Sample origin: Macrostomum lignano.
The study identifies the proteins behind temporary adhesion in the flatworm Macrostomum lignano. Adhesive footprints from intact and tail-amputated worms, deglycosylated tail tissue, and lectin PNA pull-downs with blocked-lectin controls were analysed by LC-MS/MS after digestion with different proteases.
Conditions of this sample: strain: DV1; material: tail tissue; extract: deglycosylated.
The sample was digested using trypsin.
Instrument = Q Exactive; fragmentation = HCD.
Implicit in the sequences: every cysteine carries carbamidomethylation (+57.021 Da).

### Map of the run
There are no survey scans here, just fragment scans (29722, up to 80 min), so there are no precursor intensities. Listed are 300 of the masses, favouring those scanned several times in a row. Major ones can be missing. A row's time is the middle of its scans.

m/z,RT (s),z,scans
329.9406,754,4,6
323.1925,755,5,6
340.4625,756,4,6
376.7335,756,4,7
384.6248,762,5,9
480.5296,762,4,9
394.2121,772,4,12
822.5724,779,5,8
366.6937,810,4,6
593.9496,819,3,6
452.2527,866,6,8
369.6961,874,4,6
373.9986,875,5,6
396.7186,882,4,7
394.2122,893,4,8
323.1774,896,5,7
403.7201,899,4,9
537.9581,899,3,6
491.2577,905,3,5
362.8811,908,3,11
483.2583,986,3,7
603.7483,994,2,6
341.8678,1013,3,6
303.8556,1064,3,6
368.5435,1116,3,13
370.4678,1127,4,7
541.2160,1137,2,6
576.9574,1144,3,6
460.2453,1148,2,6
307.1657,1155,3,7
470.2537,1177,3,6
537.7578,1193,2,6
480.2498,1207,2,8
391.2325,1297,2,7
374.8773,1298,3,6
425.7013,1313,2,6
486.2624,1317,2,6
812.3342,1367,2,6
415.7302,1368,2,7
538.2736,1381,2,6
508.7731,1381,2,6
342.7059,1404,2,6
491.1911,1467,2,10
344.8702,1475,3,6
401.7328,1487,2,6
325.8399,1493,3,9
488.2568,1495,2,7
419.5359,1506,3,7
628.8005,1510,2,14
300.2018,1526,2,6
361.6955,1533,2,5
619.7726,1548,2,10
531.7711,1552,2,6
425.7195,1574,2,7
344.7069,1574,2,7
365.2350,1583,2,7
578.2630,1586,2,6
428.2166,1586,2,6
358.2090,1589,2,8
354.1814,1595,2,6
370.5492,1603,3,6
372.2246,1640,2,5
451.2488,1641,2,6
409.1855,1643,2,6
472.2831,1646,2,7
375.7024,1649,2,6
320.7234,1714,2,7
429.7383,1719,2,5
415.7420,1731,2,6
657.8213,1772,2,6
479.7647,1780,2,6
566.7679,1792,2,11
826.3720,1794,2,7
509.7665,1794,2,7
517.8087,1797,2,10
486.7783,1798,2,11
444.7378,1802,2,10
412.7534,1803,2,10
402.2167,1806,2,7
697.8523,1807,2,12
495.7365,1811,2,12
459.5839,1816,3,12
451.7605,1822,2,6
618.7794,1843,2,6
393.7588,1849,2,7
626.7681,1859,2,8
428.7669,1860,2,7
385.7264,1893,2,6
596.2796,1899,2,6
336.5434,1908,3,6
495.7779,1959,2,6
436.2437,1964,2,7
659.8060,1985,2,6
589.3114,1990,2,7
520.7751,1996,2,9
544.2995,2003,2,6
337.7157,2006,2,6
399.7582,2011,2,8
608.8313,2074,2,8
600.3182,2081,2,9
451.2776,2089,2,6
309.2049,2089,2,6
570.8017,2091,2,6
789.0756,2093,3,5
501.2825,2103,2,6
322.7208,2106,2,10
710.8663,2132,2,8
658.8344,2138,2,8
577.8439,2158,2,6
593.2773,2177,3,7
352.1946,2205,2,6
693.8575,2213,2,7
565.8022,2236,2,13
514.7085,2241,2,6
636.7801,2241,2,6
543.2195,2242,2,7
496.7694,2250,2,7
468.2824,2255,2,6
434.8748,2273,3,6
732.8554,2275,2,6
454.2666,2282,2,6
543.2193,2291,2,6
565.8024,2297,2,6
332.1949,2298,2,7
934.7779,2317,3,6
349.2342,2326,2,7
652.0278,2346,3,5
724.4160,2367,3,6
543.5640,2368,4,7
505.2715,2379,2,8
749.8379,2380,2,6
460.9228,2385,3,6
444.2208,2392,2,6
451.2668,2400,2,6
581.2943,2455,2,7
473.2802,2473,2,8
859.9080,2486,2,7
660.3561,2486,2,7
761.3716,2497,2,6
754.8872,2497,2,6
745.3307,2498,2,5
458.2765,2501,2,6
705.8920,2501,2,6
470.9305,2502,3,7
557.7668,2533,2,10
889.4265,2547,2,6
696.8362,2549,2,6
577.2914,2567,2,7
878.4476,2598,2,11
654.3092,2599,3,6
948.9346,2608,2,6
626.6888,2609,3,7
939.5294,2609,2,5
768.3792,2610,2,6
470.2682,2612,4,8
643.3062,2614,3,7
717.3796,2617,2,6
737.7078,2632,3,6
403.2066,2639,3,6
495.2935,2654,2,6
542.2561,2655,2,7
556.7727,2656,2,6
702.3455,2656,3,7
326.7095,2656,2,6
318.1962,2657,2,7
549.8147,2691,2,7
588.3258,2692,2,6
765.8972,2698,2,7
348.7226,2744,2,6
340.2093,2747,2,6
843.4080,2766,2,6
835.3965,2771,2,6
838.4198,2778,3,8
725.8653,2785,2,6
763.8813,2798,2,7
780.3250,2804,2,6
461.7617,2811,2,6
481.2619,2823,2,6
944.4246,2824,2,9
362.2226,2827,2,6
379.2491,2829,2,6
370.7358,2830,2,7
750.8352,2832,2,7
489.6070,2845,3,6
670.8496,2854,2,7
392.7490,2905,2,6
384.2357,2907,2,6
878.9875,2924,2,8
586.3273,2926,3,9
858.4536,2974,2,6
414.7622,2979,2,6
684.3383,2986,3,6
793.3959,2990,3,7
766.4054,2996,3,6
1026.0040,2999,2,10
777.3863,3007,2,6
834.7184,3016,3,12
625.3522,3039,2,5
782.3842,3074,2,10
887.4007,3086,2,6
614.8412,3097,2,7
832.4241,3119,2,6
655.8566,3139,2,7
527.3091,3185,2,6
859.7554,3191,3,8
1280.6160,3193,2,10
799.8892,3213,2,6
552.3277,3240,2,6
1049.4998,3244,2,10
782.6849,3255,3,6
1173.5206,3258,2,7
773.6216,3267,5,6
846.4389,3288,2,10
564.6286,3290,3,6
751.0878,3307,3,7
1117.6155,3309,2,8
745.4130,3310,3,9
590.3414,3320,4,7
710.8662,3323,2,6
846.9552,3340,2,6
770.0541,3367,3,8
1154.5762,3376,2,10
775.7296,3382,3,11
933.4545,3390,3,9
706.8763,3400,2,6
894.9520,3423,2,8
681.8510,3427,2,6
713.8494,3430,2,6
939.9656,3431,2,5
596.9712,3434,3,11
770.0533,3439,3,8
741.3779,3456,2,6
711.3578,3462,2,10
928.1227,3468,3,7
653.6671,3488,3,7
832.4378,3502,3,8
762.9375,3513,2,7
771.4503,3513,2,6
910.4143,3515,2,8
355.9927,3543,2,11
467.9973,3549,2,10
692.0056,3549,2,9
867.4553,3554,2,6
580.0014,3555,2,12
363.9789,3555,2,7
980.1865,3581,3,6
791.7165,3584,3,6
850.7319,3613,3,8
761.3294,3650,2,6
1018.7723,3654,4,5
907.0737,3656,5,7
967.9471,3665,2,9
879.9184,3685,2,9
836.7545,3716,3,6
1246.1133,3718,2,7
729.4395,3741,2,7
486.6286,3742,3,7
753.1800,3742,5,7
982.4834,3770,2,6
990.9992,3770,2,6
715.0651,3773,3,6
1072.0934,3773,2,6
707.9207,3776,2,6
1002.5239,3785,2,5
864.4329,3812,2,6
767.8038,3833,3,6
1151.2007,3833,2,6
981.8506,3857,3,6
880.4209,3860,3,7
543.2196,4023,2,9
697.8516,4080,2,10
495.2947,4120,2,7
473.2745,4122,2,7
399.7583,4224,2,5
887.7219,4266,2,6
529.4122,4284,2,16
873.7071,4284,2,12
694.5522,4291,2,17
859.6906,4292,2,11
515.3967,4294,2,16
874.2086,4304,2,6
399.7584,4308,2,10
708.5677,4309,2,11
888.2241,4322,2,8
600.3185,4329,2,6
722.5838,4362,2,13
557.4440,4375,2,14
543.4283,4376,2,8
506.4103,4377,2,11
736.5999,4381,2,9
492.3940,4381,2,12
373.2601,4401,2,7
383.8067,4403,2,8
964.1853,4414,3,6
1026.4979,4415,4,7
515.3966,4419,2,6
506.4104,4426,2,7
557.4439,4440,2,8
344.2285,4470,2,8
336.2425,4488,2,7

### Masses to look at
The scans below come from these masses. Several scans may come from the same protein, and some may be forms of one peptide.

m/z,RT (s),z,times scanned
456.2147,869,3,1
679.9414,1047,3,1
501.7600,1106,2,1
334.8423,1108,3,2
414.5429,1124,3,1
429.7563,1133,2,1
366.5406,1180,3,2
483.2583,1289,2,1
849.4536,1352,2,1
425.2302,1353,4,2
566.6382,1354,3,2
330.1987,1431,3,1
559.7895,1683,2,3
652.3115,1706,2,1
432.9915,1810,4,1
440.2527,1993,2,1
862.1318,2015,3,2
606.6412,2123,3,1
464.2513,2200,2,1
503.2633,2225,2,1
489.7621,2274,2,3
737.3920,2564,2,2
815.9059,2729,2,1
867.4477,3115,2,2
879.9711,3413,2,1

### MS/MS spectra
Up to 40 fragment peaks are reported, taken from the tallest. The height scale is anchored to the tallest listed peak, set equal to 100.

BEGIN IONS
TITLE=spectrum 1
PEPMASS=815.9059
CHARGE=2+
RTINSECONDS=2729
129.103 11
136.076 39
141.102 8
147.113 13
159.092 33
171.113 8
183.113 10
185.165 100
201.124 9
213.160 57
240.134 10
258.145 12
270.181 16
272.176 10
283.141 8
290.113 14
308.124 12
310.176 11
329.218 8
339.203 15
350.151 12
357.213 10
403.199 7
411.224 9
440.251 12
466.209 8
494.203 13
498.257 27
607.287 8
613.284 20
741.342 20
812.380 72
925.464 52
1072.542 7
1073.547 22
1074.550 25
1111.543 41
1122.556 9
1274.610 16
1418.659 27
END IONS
Top hit: VLGSYWIAQDSTYK, 0.90
Labelled peaks:
y1-H2O+ 129.103
immonium Y 136.076
y1+ 147.113
immonium W 159.092
internal LG 171.113
a2+ 185.165
b2+ 213.160
internal LGS-H2O 240.134
internal LGS 258.145
b3+ 270.181
internal GSY-H2O 290.113
internal GSY 308.124
y2+ 310.176
a4+ 329.218
b4-H2O+ 339.203
internal YW 350.151
b4+ 357.213
y3+ 411.224
internal GSYW 494.203
y4+ 498.257
y5+ 613.284
y6+ 741.342
y7+ 812.380
y8+ 925.464
y9+ 1111.543
y10+ 1274.610
y12+ 1418.659

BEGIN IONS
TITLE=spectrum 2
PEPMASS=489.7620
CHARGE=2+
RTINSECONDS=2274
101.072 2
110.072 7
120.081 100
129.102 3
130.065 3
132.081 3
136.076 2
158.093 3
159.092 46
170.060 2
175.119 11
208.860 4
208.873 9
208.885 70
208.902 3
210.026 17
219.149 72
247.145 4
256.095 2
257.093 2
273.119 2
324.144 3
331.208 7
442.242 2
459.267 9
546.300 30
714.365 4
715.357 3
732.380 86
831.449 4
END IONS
Top hit: FVWSQGVR, 0.99
Labelled peaks:
immonium Q 101.072
immonium F 120.081
y1-NH3+ 158.093
immonium W 159.092
y1+ 175.119
a2+ 219.149
b2+ 247.145
internal SQG 273.119
y3+ 331.208
y4-NH3+ 442.242
y4+ 459.267
y5+ 546.300
y6-H2O+ 714.365
y6-NH3+ 715.357
y6+ 732.380
y7+ 831.449

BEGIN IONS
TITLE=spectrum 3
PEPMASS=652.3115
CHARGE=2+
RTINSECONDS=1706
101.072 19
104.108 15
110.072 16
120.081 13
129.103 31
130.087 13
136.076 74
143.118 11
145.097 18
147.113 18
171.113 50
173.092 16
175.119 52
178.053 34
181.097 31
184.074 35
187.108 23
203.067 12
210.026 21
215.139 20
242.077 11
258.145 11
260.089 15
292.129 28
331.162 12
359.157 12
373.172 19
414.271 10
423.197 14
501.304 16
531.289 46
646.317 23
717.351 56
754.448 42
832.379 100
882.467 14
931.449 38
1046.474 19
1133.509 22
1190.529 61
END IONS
Top hit: IGSDVDADNLER, 0.99
Labelled peaks:
a2+ 143.118
b2+ 171.113
y1+ 175.119
internal SD 203.067
internal GSD-H2O 242.077
b3+ 258.145
internal GSD 260.089
internal GSDV 359.157
b4+ 373.172
y4+ 531.289
y5+ 646.317
y6+ 717.351
y7+ 832.379
y8+ 931.449
y9+ 1046.474
y10+ 1133.509
y11+ 1190.529

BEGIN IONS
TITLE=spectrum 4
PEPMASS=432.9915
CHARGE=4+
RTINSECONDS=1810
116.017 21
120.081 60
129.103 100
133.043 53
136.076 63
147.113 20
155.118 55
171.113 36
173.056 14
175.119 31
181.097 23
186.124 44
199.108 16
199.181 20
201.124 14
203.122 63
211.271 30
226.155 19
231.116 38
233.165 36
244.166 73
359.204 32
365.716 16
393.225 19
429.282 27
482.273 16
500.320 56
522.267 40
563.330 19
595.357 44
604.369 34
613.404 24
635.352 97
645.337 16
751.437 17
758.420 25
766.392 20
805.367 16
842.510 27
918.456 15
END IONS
Top hit: LLRPDYCPTLAGKPK, 0.99
Labelled peaks:
y1-H2O+ 129.103
immonium C(cam) 133.043
immonium Y 136.076
y1+ 147.113
a2+ 199.181
y2-H2O+ 226.155
y2+ 244.166
y4+ 429.282
internal LRPD 482.273
y5+ 500.320
b5+ 595.357
y6+ 613.404
b6+ 758.420
b7+ 918.456
Probable second peptide in the scan: VMLYPSR [z=2] - y1+ 175.119, b2+ 231.116, y3+ 359.204, y4+ 522.267, y5+ 635.352, y6+ 766.392

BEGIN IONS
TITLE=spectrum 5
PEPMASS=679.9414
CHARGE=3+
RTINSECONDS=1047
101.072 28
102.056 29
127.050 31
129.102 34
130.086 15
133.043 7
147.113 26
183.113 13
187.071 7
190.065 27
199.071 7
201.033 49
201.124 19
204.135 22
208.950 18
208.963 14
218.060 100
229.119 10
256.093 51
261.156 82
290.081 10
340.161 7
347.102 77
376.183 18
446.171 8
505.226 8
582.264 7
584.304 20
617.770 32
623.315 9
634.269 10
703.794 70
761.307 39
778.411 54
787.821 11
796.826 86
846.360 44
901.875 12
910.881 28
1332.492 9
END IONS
Top hit: GCEVADGDNGTGRDEEDGGK, 0.99
Labelled peaks:
immonium E 102.056
y1-H2O+ 129.102
y1-NH3+ 130.086
immonium C(cam) 133.043
y1+ 147.113
internal AD 187.071
a2+ 190.065
internal EV-CO 201.124
y2+ 204.135
b2+ 218.060
internal EV 229.119
y3+ 261.156
internal CE 290.081
b3+ 347.102
y4+ 376.183
b4+ 446.171
y5+ 505.226
y12++ 617.770
y6+ 634.269
y14++ 703.794
y15++ 761.307
y16-H2O++ 787.821
y16++ 796.826
y17++ 846.360
y18-H2O++ 901.875
y18++ 910.881

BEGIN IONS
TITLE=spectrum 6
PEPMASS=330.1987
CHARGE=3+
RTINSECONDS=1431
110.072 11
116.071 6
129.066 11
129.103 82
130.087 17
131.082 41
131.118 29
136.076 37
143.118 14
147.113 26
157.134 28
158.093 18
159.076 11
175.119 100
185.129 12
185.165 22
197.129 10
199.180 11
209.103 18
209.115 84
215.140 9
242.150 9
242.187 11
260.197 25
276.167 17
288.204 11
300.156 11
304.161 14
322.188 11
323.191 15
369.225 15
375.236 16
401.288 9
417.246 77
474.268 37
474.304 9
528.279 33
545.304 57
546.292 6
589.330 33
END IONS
Top hit: SALKDVVTR, 0.99
Labelled peaks:
a2+ 131.082
y1-NH3+ 158.093
b2+ 159.076
y1+ 175.119
y2+ 276.167
y3+ 375.236
y4+ 474.304
y5+ 589.330

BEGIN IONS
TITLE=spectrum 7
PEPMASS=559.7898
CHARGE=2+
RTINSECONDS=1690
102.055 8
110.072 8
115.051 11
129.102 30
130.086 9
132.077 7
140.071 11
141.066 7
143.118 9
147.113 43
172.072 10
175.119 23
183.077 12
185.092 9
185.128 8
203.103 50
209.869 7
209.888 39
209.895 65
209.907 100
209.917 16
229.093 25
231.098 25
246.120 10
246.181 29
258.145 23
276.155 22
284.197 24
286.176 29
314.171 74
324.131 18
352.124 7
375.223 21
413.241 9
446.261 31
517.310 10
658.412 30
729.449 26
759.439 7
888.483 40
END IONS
Top hit: GGNCAVLAVEK as its M+1 isotope, 0.90; alternatively TEEEIQTLR, 0.05
Different peptides fit this precursor.
Labelled peaks for the first candidate:
immonium E 102.055
b2+ 115.051
y1-H2O+ 129.102
y1-NH3+ 130.086
y1+ 147.113
b3+ 229.093
y2-H2O+ 258.145
y2+ 276.155
internal AVL 284.197
y3+ 375.223
internal LAVE 413.241
y4+ 446.261
y6+ 658.412
y7+ 729.449

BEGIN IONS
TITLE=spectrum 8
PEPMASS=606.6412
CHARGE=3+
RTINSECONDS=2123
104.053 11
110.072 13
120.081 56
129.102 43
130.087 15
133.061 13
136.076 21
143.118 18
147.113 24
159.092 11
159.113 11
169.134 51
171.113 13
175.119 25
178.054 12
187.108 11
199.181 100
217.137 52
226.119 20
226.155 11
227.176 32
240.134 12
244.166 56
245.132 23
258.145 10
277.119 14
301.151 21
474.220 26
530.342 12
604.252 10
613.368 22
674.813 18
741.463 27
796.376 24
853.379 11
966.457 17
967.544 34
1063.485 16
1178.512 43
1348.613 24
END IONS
Top hit: ILGSVGIDCEEDRLNK, 0.90
Labelled peaks:
y1-H2O+ 129.102
y1-NH3+ 130.087
y1+ 147.113
a2+ 199.181
b2+ 227.176
internal LGS-H2O 240.134
internal LGS 258.145
internal GSVG 301.151
y4+ 530.342
y11++ 674.813
y14++ 796.376
y8+ 1063.485
y9+ 1178.512
y11+ 1348.613

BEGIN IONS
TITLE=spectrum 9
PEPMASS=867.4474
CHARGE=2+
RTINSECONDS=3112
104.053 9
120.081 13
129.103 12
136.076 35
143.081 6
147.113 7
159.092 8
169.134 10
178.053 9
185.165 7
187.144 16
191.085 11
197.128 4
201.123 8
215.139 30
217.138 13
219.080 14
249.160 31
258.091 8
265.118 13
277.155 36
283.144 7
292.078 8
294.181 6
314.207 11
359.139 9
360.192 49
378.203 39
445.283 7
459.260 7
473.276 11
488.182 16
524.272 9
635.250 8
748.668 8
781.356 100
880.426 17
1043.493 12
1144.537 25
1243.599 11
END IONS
Top hit: LYTLVTYVPCTEFK, 0.99
Labelled peaks:
immonium F 120.081
y1-H2O+ 129.103
immonium Y 136.076
y1+ 147.113
internal VP-CO 169.134
internal TL-CO 187.144
internal VP 197.128
internal VT 201.123
internal TL 215.139
a2+ 249.160
internal PC 258.091
internal YT 265.118
b2+ 277.155
y2+ 294.181
internal TLV 314.207
internal PCT 359.139
b3-H2O+ 360.192
b3+ 378.203
b4-H2O+ 473.276
internal PCTE 488.182
y4+ 524.272
internal PCTEF 635.250
y6+ 781.356
y7+ 880.426
y8+ 1043.493
y9+ 1144.537
y10+ 1243.599

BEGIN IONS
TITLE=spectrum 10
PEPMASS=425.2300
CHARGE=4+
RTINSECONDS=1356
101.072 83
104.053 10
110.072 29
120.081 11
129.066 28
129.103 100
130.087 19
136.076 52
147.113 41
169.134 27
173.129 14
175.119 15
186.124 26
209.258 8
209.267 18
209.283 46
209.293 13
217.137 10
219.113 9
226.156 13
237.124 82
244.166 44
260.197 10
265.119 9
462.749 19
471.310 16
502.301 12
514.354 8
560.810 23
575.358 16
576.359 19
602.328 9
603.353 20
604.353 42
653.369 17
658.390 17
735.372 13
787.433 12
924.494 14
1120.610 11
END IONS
Top hit: GATYGKPVHEGVNQLK, 0.99
Labelled peaks:
a2+ 101.072
immonium H 110.072
b2+ 129.066
y1-H2O+ 129.103
y1-NH3+ 130.087
immonium Y 136.076
y1+ 147.113
y2+ 260.197
y8++ 462.749
y4+ 502.301
y10++ 560.810
y12++ 653.369
y6+ 658.390
y7+ 787.433
y8+ 924.494
y10+ 1120.610

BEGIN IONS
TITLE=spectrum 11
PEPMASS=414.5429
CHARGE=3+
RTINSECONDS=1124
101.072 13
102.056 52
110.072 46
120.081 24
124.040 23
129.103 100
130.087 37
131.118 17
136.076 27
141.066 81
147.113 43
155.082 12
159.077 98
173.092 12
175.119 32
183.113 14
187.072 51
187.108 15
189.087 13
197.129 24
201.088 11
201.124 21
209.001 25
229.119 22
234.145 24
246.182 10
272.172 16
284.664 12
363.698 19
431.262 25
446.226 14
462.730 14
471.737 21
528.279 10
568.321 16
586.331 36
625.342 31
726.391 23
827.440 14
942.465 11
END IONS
Top hit: GELDTTGHGQVK, 0.99
Labelled peaks:
immonium Q 101.072
immonium E 102.056
immonium H 110.072
y1-H2O+ 129.103
y1-NH3+ 130.087
y1+ 147.113
a2+ 159.077
b2+ 187.072
internal LD-CO 201.124
internal LD 229.119
y2+ 246.182
y5++ 284.664
y7++ 363.698
y4+ 431.262
y9-H2O++ 462.730
y9++ 471.737
y10++ 528.279
y5+ 568.321
y6+ 625.342
y7+ 726.391
y8+ 827.440
y9+ 942.465

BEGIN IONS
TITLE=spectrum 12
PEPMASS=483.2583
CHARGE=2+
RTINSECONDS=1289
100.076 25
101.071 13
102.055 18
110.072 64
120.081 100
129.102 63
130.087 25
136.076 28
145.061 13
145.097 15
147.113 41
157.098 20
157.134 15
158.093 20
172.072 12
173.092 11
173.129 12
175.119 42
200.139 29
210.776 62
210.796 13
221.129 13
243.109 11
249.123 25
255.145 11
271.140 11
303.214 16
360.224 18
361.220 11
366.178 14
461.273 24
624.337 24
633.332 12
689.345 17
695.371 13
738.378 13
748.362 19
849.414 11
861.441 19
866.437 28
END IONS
Top hit: VGNAYTNVK, 0.99
Labelled peaks:
a2+ 129.102
y1-NH3+ 130.087
immonium Y 136.076
y1+ 147.113
b2+ 157.098
internal GNA 243.109
b3+ 271.140
y3+ 360.224
y4+ 461.273
y5+ 624.337
y6+ 695.371
y8-NH3+ 849.414
y8+ 866.437

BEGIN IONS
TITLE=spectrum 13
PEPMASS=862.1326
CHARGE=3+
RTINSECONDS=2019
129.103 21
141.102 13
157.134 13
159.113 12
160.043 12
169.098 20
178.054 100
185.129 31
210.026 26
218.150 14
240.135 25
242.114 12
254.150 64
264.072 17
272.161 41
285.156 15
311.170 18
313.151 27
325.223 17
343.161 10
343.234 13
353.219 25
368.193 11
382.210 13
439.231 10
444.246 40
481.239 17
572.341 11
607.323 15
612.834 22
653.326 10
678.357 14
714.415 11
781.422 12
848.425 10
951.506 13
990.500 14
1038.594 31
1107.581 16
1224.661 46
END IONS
Top hit: LASVPSGAPAAGPAAAAPAAAAEAAKPEAK, 0.90
Labelled peaks:
y1-H2O+ 129.103
internal AP-CO 141.102
a2+ 157.134
internal AP 169.098
b2+ 185.129
y2+ 218.150
internal APA 240.135
internal PSG 242.114
b3-H2O+ 254.150
b3+ 272.161
internal AAAA 285.156
internal APAA 311.170
internal PSGA 313.151
internal AAAE 343.161
b4-H2O+ 353.219
internal PAAAA 382.210
y4+ 444.246
internal PSGAPA 481.239
y5+ 572.341
y13++ 612.834
y7+ 714.415
y22++ 951.506
y26++ 1107.581
y13+ 1224.661

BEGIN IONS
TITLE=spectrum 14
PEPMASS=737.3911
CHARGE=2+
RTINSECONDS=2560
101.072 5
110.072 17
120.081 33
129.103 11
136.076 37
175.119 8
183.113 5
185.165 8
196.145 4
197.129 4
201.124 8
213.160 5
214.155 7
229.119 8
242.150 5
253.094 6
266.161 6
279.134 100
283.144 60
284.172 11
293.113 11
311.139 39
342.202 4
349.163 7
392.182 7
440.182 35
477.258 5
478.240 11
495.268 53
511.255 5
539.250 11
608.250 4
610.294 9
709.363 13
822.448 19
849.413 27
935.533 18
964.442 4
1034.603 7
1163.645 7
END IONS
Top hit: FYEVILVDPNHK, 0.99
Labelled peaks:
immonium H 110.072
immonium F 120.081
y1-H2O+ 129.103
immonium Y 136.076
internal VI-CO 185.165
internal EV-CO 201.124
internal VI 213.160
internal EV 229.119
y2-H2O+ 266.161
a2+ 283.144
y2+ 284.172
internal YE 293.113
b2+ 311.139
internal EVI 342.202
internal PNH 349.163
internal YEV 392.182
b3+ 440.182
y4-H2O+ 477.258
y4-NH3+ 478.240
y4+ 495.268
a4+ 511.255
b4+ 539.250
y5+ 610.294
y6+ 709.363
y7+ 822.448
y8+ 935.533
y9+ 1034.603
y10+ 1163.645

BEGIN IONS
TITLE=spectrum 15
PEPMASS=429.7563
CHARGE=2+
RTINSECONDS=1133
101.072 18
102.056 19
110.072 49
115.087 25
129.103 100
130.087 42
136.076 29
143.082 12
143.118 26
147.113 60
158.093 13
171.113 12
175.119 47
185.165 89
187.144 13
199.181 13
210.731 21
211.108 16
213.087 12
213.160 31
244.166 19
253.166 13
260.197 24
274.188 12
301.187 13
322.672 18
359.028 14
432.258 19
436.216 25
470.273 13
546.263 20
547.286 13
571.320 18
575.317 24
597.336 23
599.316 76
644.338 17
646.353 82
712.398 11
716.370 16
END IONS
Top hit: VLAGGQSVK, 0.75; alternatively LRAEEIK, 0.05
Different peptides fit this precursor.
Labelled peaks for the first candidate:
immonium Q 101.072
y1-H2O+ 129.103
y1-NH3+ 130.087
y1+ 147.113
a2+ 185.165
b2+ 213.160
y6+ 575.317
y7+ 646.353
b8+ 712.398

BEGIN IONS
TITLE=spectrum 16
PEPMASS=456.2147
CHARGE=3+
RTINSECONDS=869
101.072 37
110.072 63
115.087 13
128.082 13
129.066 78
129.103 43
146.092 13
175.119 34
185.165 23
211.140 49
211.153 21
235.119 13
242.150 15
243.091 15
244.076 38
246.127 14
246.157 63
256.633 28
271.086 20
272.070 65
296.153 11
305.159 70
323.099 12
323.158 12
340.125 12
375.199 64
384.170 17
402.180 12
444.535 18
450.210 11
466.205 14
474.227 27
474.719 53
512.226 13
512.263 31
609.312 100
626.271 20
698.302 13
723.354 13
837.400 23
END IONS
Top hit: QCIQNNPHEAR, 0.99
Labelled peaks:
a1+ 101.072
immonium H 110.072
y1+ 175.119
internal PH 235.119
internal IQ 242.150
y2+ 246.157
y4++ 256.633
b2-H2O+ 271.086
b2-NH3+ 272.070
y5-H2O++ 296.153
y5++ 305.159
y3+ 375.199
b3-H2O+ 384.170
b3+ 402.180
precursor-H2O+++ 450.210
y8-H2O++ 474.227
y8-NH3++ 474.719
b4-H2O+ 512.226
y4+ 512.263
y5+ 609.312
b5-H2O+ 626.271
y6+ 723.354
y7+ 837.400

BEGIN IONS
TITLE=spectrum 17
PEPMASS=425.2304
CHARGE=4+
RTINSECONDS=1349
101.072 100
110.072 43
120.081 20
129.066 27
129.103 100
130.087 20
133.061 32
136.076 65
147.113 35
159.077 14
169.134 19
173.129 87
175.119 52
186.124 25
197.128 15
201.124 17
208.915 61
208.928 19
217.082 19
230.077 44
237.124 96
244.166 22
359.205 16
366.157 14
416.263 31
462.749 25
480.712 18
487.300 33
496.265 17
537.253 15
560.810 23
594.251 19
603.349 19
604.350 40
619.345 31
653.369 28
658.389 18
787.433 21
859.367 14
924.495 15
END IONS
Same precursor as scan 10 and at about the same time. Shared peaks include that scan's b2+, y1+, y6+, y7+, y8+, y8++, y10++ and y12++.
Top hit: GATYGKPVHEGVNQLK, 0.90
Labelled peaks:
a2+ 101.072
immonium H 110.072
b2+ 129.066
y1-H2O+ 129.103
y1-NH3+ 130.087
immonium Y 136.076
y1+ 147.113
y8++ 462.749
y10++ 560.810
y12++ 653.369
y6+ 658.389
y7+ 787.433
y8+ 924.495

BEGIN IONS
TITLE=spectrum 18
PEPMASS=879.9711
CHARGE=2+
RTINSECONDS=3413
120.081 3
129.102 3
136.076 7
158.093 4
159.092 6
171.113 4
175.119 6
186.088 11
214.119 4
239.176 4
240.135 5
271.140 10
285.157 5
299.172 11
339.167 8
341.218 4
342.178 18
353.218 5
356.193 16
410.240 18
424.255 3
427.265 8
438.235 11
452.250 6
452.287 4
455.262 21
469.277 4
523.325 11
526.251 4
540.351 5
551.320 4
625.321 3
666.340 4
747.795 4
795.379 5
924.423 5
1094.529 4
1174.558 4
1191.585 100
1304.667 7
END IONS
Top hit: LGVNAIPGIEEVNMFR, 0.90
Labelled peaks:
immonium F 120.081
y1-NH3+ 158.093
b2+ 171.113
y1+ 175.119
internal NA 186.088
internal VN 214.119
internal GVN 271.140
internal VNA 285.157
internal NAI 299.172
internal GVNA 342.178
a5+ 427.265
b5-NH3+ 438.235
b5+ 455.262
internal PGIEE 526.251
b6-NH3+ 551.320
internal PGIEEV 625.321
y5+ 666.340
y6+ 795.379
y7+ 924.423
y9+ 1094.529
y10-NH3+ 1174.558
y10+ 1191.585
y11+ 1304.667

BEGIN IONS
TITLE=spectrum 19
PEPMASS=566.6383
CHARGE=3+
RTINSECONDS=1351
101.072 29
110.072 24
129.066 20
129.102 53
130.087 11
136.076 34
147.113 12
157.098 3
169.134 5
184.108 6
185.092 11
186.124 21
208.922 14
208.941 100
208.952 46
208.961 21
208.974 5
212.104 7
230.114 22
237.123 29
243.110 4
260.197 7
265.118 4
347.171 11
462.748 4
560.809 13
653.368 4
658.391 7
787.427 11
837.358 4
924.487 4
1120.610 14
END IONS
Same neutral mass as scan 17, at another charge and at about the same time. The peaks in common include scan 17's b2+, y1+, y6+, y7+, y8+, y8++, y10++ and y12++.
Top hit: GATYGKPVHEGVNQLK, 0.99
Labelled peaks:
a2+ 101.072
immonium H 110.072
b2+ 129.066
y1-H2O+ 129.102
y1-NH3+ 130.087
immonium Y 136.076
y1+ 147.113
b3-H2O+ 212.104
b3+ 230.114
y2+ 260.197
y8++ 462.748
y10++ 560.809
y12++ 653.368
y6+ 658.391
y7+ 787.427
y8+ 924.487
y10+ 1120.610

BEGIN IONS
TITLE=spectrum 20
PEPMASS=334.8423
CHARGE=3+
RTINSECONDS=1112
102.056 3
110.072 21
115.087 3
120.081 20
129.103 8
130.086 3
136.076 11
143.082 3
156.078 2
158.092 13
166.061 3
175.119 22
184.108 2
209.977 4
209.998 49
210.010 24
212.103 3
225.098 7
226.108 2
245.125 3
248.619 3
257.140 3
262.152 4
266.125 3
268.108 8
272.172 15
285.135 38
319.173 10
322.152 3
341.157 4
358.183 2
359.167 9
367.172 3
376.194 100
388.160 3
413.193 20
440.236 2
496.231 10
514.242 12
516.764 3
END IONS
Top hit: FHQTIGGSR, 0.99
Labelled peaks:
immonium H 110.072
immonium F 120.081
y1-NH3+ 158.092
y1+ 175.119
y2-NH3+ 245.125
b4-H2O++ 248.619
a2+ 257.140
y2+ 262.152
internal HQ 266.125
b2+ 285.135
y3+ 319.173
y4-H2O+ 358.183
y4-NH3+ 359.167
internal HQT 367.172
y4+ 376.194
b3+ 413.193
b4-H2O+ 496.231
b4+ 514.242

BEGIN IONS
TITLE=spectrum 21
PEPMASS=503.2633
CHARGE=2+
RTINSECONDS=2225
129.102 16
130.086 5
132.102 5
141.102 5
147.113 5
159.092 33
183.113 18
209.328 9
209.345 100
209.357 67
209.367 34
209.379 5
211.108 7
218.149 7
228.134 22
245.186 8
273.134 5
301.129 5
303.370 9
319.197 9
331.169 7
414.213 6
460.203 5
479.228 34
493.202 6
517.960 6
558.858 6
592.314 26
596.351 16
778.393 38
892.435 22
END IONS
Top hit: INWICTAK, 0.99
Labelled peaks:
y1-H2O+ 129.102
y1-NH3+ 130.086
y1+ 147.113
immonium W 159.092
b2-NH3+ 211.108
y2+ 218.149
b2+ 228.134
y3+ 319.197
b3+ 414.213
internal WIC 460.203
y4+ 479.228
y5+ 592.314
y6+ 778.393
y7+ 892.435

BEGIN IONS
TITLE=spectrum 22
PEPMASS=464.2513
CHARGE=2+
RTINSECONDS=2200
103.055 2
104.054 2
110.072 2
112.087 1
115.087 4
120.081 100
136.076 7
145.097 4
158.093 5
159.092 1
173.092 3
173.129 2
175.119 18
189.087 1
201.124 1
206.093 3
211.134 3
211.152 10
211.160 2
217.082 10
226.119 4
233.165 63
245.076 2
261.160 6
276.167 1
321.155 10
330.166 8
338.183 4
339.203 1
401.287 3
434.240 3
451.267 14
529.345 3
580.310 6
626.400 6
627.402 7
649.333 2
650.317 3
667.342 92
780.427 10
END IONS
Top hit: FISELYR, 0.99
Labelled peaks:
immonium R-NH3 112.087
immonium F 120.081
immonium Y 136.076
y1-NH3+ 158.093
internal IS-CO 173.129
y1+ 175.119
internal SE-CO 189.087
internal IS 201.124
internal SE 217.082
a2+ 233.165
b2+ 261.160
y2-NH3+ 321.155
internal ISE 330.166
y2+ 338.183
y3-NH3+ 434.240
y3+ 451.267
y4+ 580.310
y5-H2O+ 649.333
y5-NH3+ 650.317
y5+ 667.342
y6+ 780.427

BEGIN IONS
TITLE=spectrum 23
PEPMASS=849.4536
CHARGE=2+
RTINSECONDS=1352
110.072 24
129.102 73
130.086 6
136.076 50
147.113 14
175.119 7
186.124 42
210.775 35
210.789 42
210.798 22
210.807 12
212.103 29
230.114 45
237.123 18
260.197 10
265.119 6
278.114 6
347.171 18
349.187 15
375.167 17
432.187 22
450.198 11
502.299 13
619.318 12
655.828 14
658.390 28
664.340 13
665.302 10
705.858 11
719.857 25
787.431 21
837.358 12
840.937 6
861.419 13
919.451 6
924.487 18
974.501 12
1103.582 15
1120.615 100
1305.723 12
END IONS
Same neutral mass as scan 17, at another charge and at about the same time. Shared peaks include scan 17's y1+, y6+, y7+ and y8+.
Top hit: GATYGKPVHEGVNQLK, 0.99
Labelled peaks:
immonium H 110.072
y1-H2O+ 129.102
y1-NH3+ 130.086
immonium Y 136.076
y1+ 147.113
internal GK 186.124
b3-H2O+ 212.103
b3+ 230.114
internal TY-CO 237.123
y2+ 260.197
internal TY 265.119
internal YGK 349.187
b4-H2O+ 375.167
b5-H2O+ 432.187
b5+ 450.198
y4+ 502.299
internal PVHEGV 619.318
b13++ 655.828
y6+ 658.390
b14++ 719.857
y7+ 787.431
precursor-NH3++ 840.937
y8+ 924.487
y10-NH3+ 1103.582
y10+ 1120.615
y12+ 1305.723

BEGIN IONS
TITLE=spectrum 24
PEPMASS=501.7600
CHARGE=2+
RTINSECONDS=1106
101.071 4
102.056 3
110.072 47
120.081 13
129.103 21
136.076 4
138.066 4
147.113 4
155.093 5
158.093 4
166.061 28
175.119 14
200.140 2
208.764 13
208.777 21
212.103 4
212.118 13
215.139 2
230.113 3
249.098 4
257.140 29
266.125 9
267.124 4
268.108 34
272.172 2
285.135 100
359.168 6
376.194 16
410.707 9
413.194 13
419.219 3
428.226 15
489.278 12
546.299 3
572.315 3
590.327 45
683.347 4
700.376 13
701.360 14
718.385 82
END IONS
The same neutral mass as scan 20, at another charge and at about the same time. The peaks in common include scan 20's b2+, b3+, y1+ and y4+.
Top hit: FHQTIGGSR, 0.99
Labelled peaks:
immonium Q 101.071
immonium H 110.072
immonium F 120.081
y1-NH3+ 158.093
y1+ 175.119
internal QT-H2O 212.103
internal TI 215.139
internal QT 230.113
a2+ 257.140
internal HQ 266.125
b2-H2O+ 267.124
b2+ 285.135
y4-NH3+ 359.168
y4+ 376.194
b3+ 413.194
y8-H2O++ 419.219
y8++ 428.226
y5+ 489.278
y6-H2O+ 572.315
y6+ 590.327
y7-H2O+ 700.376
y7-NH3+ 701.360
y7+ 718.385

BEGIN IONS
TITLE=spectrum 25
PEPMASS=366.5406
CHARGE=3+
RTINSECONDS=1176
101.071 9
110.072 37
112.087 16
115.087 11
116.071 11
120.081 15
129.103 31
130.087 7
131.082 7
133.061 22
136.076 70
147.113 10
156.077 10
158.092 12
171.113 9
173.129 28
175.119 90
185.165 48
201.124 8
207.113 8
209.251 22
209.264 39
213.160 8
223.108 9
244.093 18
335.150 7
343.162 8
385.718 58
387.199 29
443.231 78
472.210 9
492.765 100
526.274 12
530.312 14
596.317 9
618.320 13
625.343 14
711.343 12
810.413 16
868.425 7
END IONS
Top hit: unassigned

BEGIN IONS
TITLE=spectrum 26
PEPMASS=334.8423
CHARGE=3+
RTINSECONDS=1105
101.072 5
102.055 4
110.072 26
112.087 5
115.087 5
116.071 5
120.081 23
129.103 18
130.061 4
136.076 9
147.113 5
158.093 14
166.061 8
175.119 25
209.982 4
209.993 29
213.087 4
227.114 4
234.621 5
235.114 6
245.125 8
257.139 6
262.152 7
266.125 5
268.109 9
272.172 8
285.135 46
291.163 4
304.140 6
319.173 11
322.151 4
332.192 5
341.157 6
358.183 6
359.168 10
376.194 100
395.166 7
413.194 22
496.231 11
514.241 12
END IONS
The same precursor as scan 20 and at about the same time. Recurring here: scan 20's b2+, b3+, b4+, y1+, y2+, y3+ and y4+.
Top hit: FHQTIGGSR, 0.99
Labelled peaks:
immonium Q 101.072
immonium H 110.072
immonium R-NH3 112.087
immonium F 120.081
y1-NH3+ 158.093
y1+ 175.119
y2-NH3+ 245.125
a2+ 257.139
y2+ 262.152
internal HQ 266.125
b2+ 285.135
y3+ 319.173
y4-H2O+ 358.183
y4-NH3+ 359.168
y4+ 376.194
b3+ 413.194
b4-H2O+ 496.231
b4+ 514.241

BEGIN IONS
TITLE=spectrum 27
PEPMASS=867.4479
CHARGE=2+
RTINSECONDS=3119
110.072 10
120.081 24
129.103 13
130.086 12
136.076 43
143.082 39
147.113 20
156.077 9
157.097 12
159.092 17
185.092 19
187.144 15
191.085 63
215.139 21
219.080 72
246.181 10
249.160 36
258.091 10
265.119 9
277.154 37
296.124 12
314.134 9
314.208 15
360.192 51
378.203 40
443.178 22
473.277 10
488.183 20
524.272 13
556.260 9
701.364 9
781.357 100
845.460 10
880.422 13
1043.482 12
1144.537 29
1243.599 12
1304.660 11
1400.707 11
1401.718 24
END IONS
Same precursor as scan 9 and at about the same time. Shared peaks include scan 9's b3+, y1+, y4+, y6+, y7+, y8+, y9+ and y10+.
Top hit: LYTLVTYVPCTEFK, 0.99
Labelled peaks:
immonium F 120.081
y1-H2O+ 129.103
y1-NH3+ 130.086
immonium Y 136.076
y1+ 147.113
internal TL-CO 187.144
internal TL 215.139
a2+ 249.160
internal PC 258.091
internal YT 265.119
b2+ 277.154
internal TLV 314.208
b3-H2O+ 360.192
b3+ 378.203
b4-H2O+ 473.277
internal PCTE 488.183
y4+ 524.272
y6+ 781.357
y7+ 880.422
y8+ 1043.482
y9+ 1144.537
y10+ 1243.599

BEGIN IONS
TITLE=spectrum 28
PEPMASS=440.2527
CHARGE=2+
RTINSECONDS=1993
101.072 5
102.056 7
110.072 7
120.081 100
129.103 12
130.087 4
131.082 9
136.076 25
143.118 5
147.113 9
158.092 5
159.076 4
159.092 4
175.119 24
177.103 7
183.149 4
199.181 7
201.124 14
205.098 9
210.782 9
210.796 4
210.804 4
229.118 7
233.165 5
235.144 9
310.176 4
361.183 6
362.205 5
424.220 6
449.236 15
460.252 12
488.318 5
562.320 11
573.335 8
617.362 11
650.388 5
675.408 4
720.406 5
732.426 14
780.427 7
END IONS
Top hit: FGLISSQK, 0.99
Labelled peaks:
immonium Q 101.072
immonium F 120.081
y1-H2O+ 129.103
y1-NH3+ 130.087
y1+ 147.113
a2+ 177.103
internal IS 201.124
b2+ 205.098
y3+ 362.205
y4+ 449.236
y5+ 562.320
y6+ 675.408
y7+ 732.426

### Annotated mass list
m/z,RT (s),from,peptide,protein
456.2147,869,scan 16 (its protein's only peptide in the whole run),QCIQNNPHEAR,RRM domain-containing protein (A0A267DJM9) (rests on one peptide)
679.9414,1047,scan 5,GCEVADGDNGTGRDEEDGGK,CASPASE_P10 domain-containing protein (A0A1I8FGW5)
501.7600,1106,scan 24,FHQTIGGSR,Ribosomal protein L15 (A0A267ELK9)
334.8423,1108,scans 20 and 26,FHQTIGGSR,Ribosomal protein L15 (A0A267ELK9)
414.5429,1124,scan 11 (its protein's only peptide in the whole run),GELDTTGHGQVK,AMOP domain-containing protein (A0A267DMC0) (rests on one peptide)
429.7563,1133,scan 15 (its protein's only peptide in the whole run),VLAGGQSVK (uncertain),"Succinate-semialdehyde dehydrogenase, mitochondrial (A0A1I8HHP0), if the peptide is right (rests on one peptide)"
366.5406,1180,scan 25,unassigned,-
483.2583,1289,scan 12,VGNAYTNVK,Tumor protein D52 (A0A267G2D2)
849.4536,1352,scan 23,GATYGKPVHEGVNQLK,Ribosomal protein L15 (A0A267ELK9)
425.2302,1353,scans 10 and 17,GATYGKPVHEGVNQLK,Ribosomal protein L15 (A0A267ELK9)
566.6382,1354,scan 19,GATYGKPVHEGVNQLK,Ribosomal protein L15 (A0A267ELK9)
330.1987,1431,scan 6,SALKDVVTR,Large ribosomal subunit protein eL31 (A0A267GV10)
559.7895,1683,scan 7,GGNCAVLAVEK as its M+1 isotope,-
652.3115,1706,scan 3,IGSDVDADNLER,CASPASE_P10 domain-containing protein (A0A1I8FGW5)
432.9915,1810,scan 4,LLRPDYCPTLAGKPK,CASPASE_P10 domain-containing protein (A0A1I8FGW5)
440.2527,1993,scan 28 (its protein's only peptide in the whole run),FGLISSQK,IST1 homolog (A0A1I8HL57) (rests on one peptide)
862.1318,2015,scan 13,LASVPSGAPAAGPAAAAPAAAAEAAKPEAK,a variant or close relative of Large ribosomal subunit protein P2 (A0A1I8ILV6)
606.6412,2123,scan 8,ILGSVGIDCEEDRLNK,Large ribosomal subunit protein P2 (A0A1I8ILV6)
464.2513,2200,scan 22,FISELYR,Ribosomal protein L15 (A0A267ELK9)
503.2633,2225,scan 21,INWICTAK,Ribosomal protein L15 (A0A267ELK9)
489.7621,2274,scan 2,FVWSQGVR,Large ribosomal subunit protein eL31 (A0A267GV10)
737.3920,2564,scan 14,FYEVILVDPNHK,Ribosomal protein L15 (A0A267ELK9)
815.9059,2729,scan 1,VLGSYWIAQDSTYK,Ribosomal protein L15 (A0A267ELK9)
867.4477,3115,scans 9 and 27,LYTLVTYVPCTEFK,Large ribosomal subunit protein eL31 (A0A267GV10)
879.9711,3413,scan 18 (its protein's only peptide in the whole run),LGVNAIPGIEEVNMFR,Transcription factor BTF3 (A0A1I8GER6) (rests on one peptide)

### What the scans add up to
- Scans 1, 10, 14, 17, 19, 20, 21, 22, 23, 24 and 26: 6 peptides of Ribosomal protein L15 (BOX15_Mlig027482g1, A0A267ELK9). These scans cover residues 7-13, 79-94, 116-141, 149-156 and 181-189 of its 205 residues.
- Scans 2, 6, 9 and 27: 3 peptides of Large ribosomal subunit protein eL31 (BOX15_Mlig004813g1, A0A267GV10). These scans cover residues 10-18, 66-73 and 97-110 of its 120 residues.
- Scans 3, 4 and 5: 3 peptides of CASPASE_P10 domain-containing protein (A0A1I8FGW5). These scans cover residues 299-310, 373-387 and 402-421 of its 516 residues.
- Scans 8 and 13: 2 peptides of Large ribosomal subunit protein P2 (A0A1I8ILV6) or of its close relatives.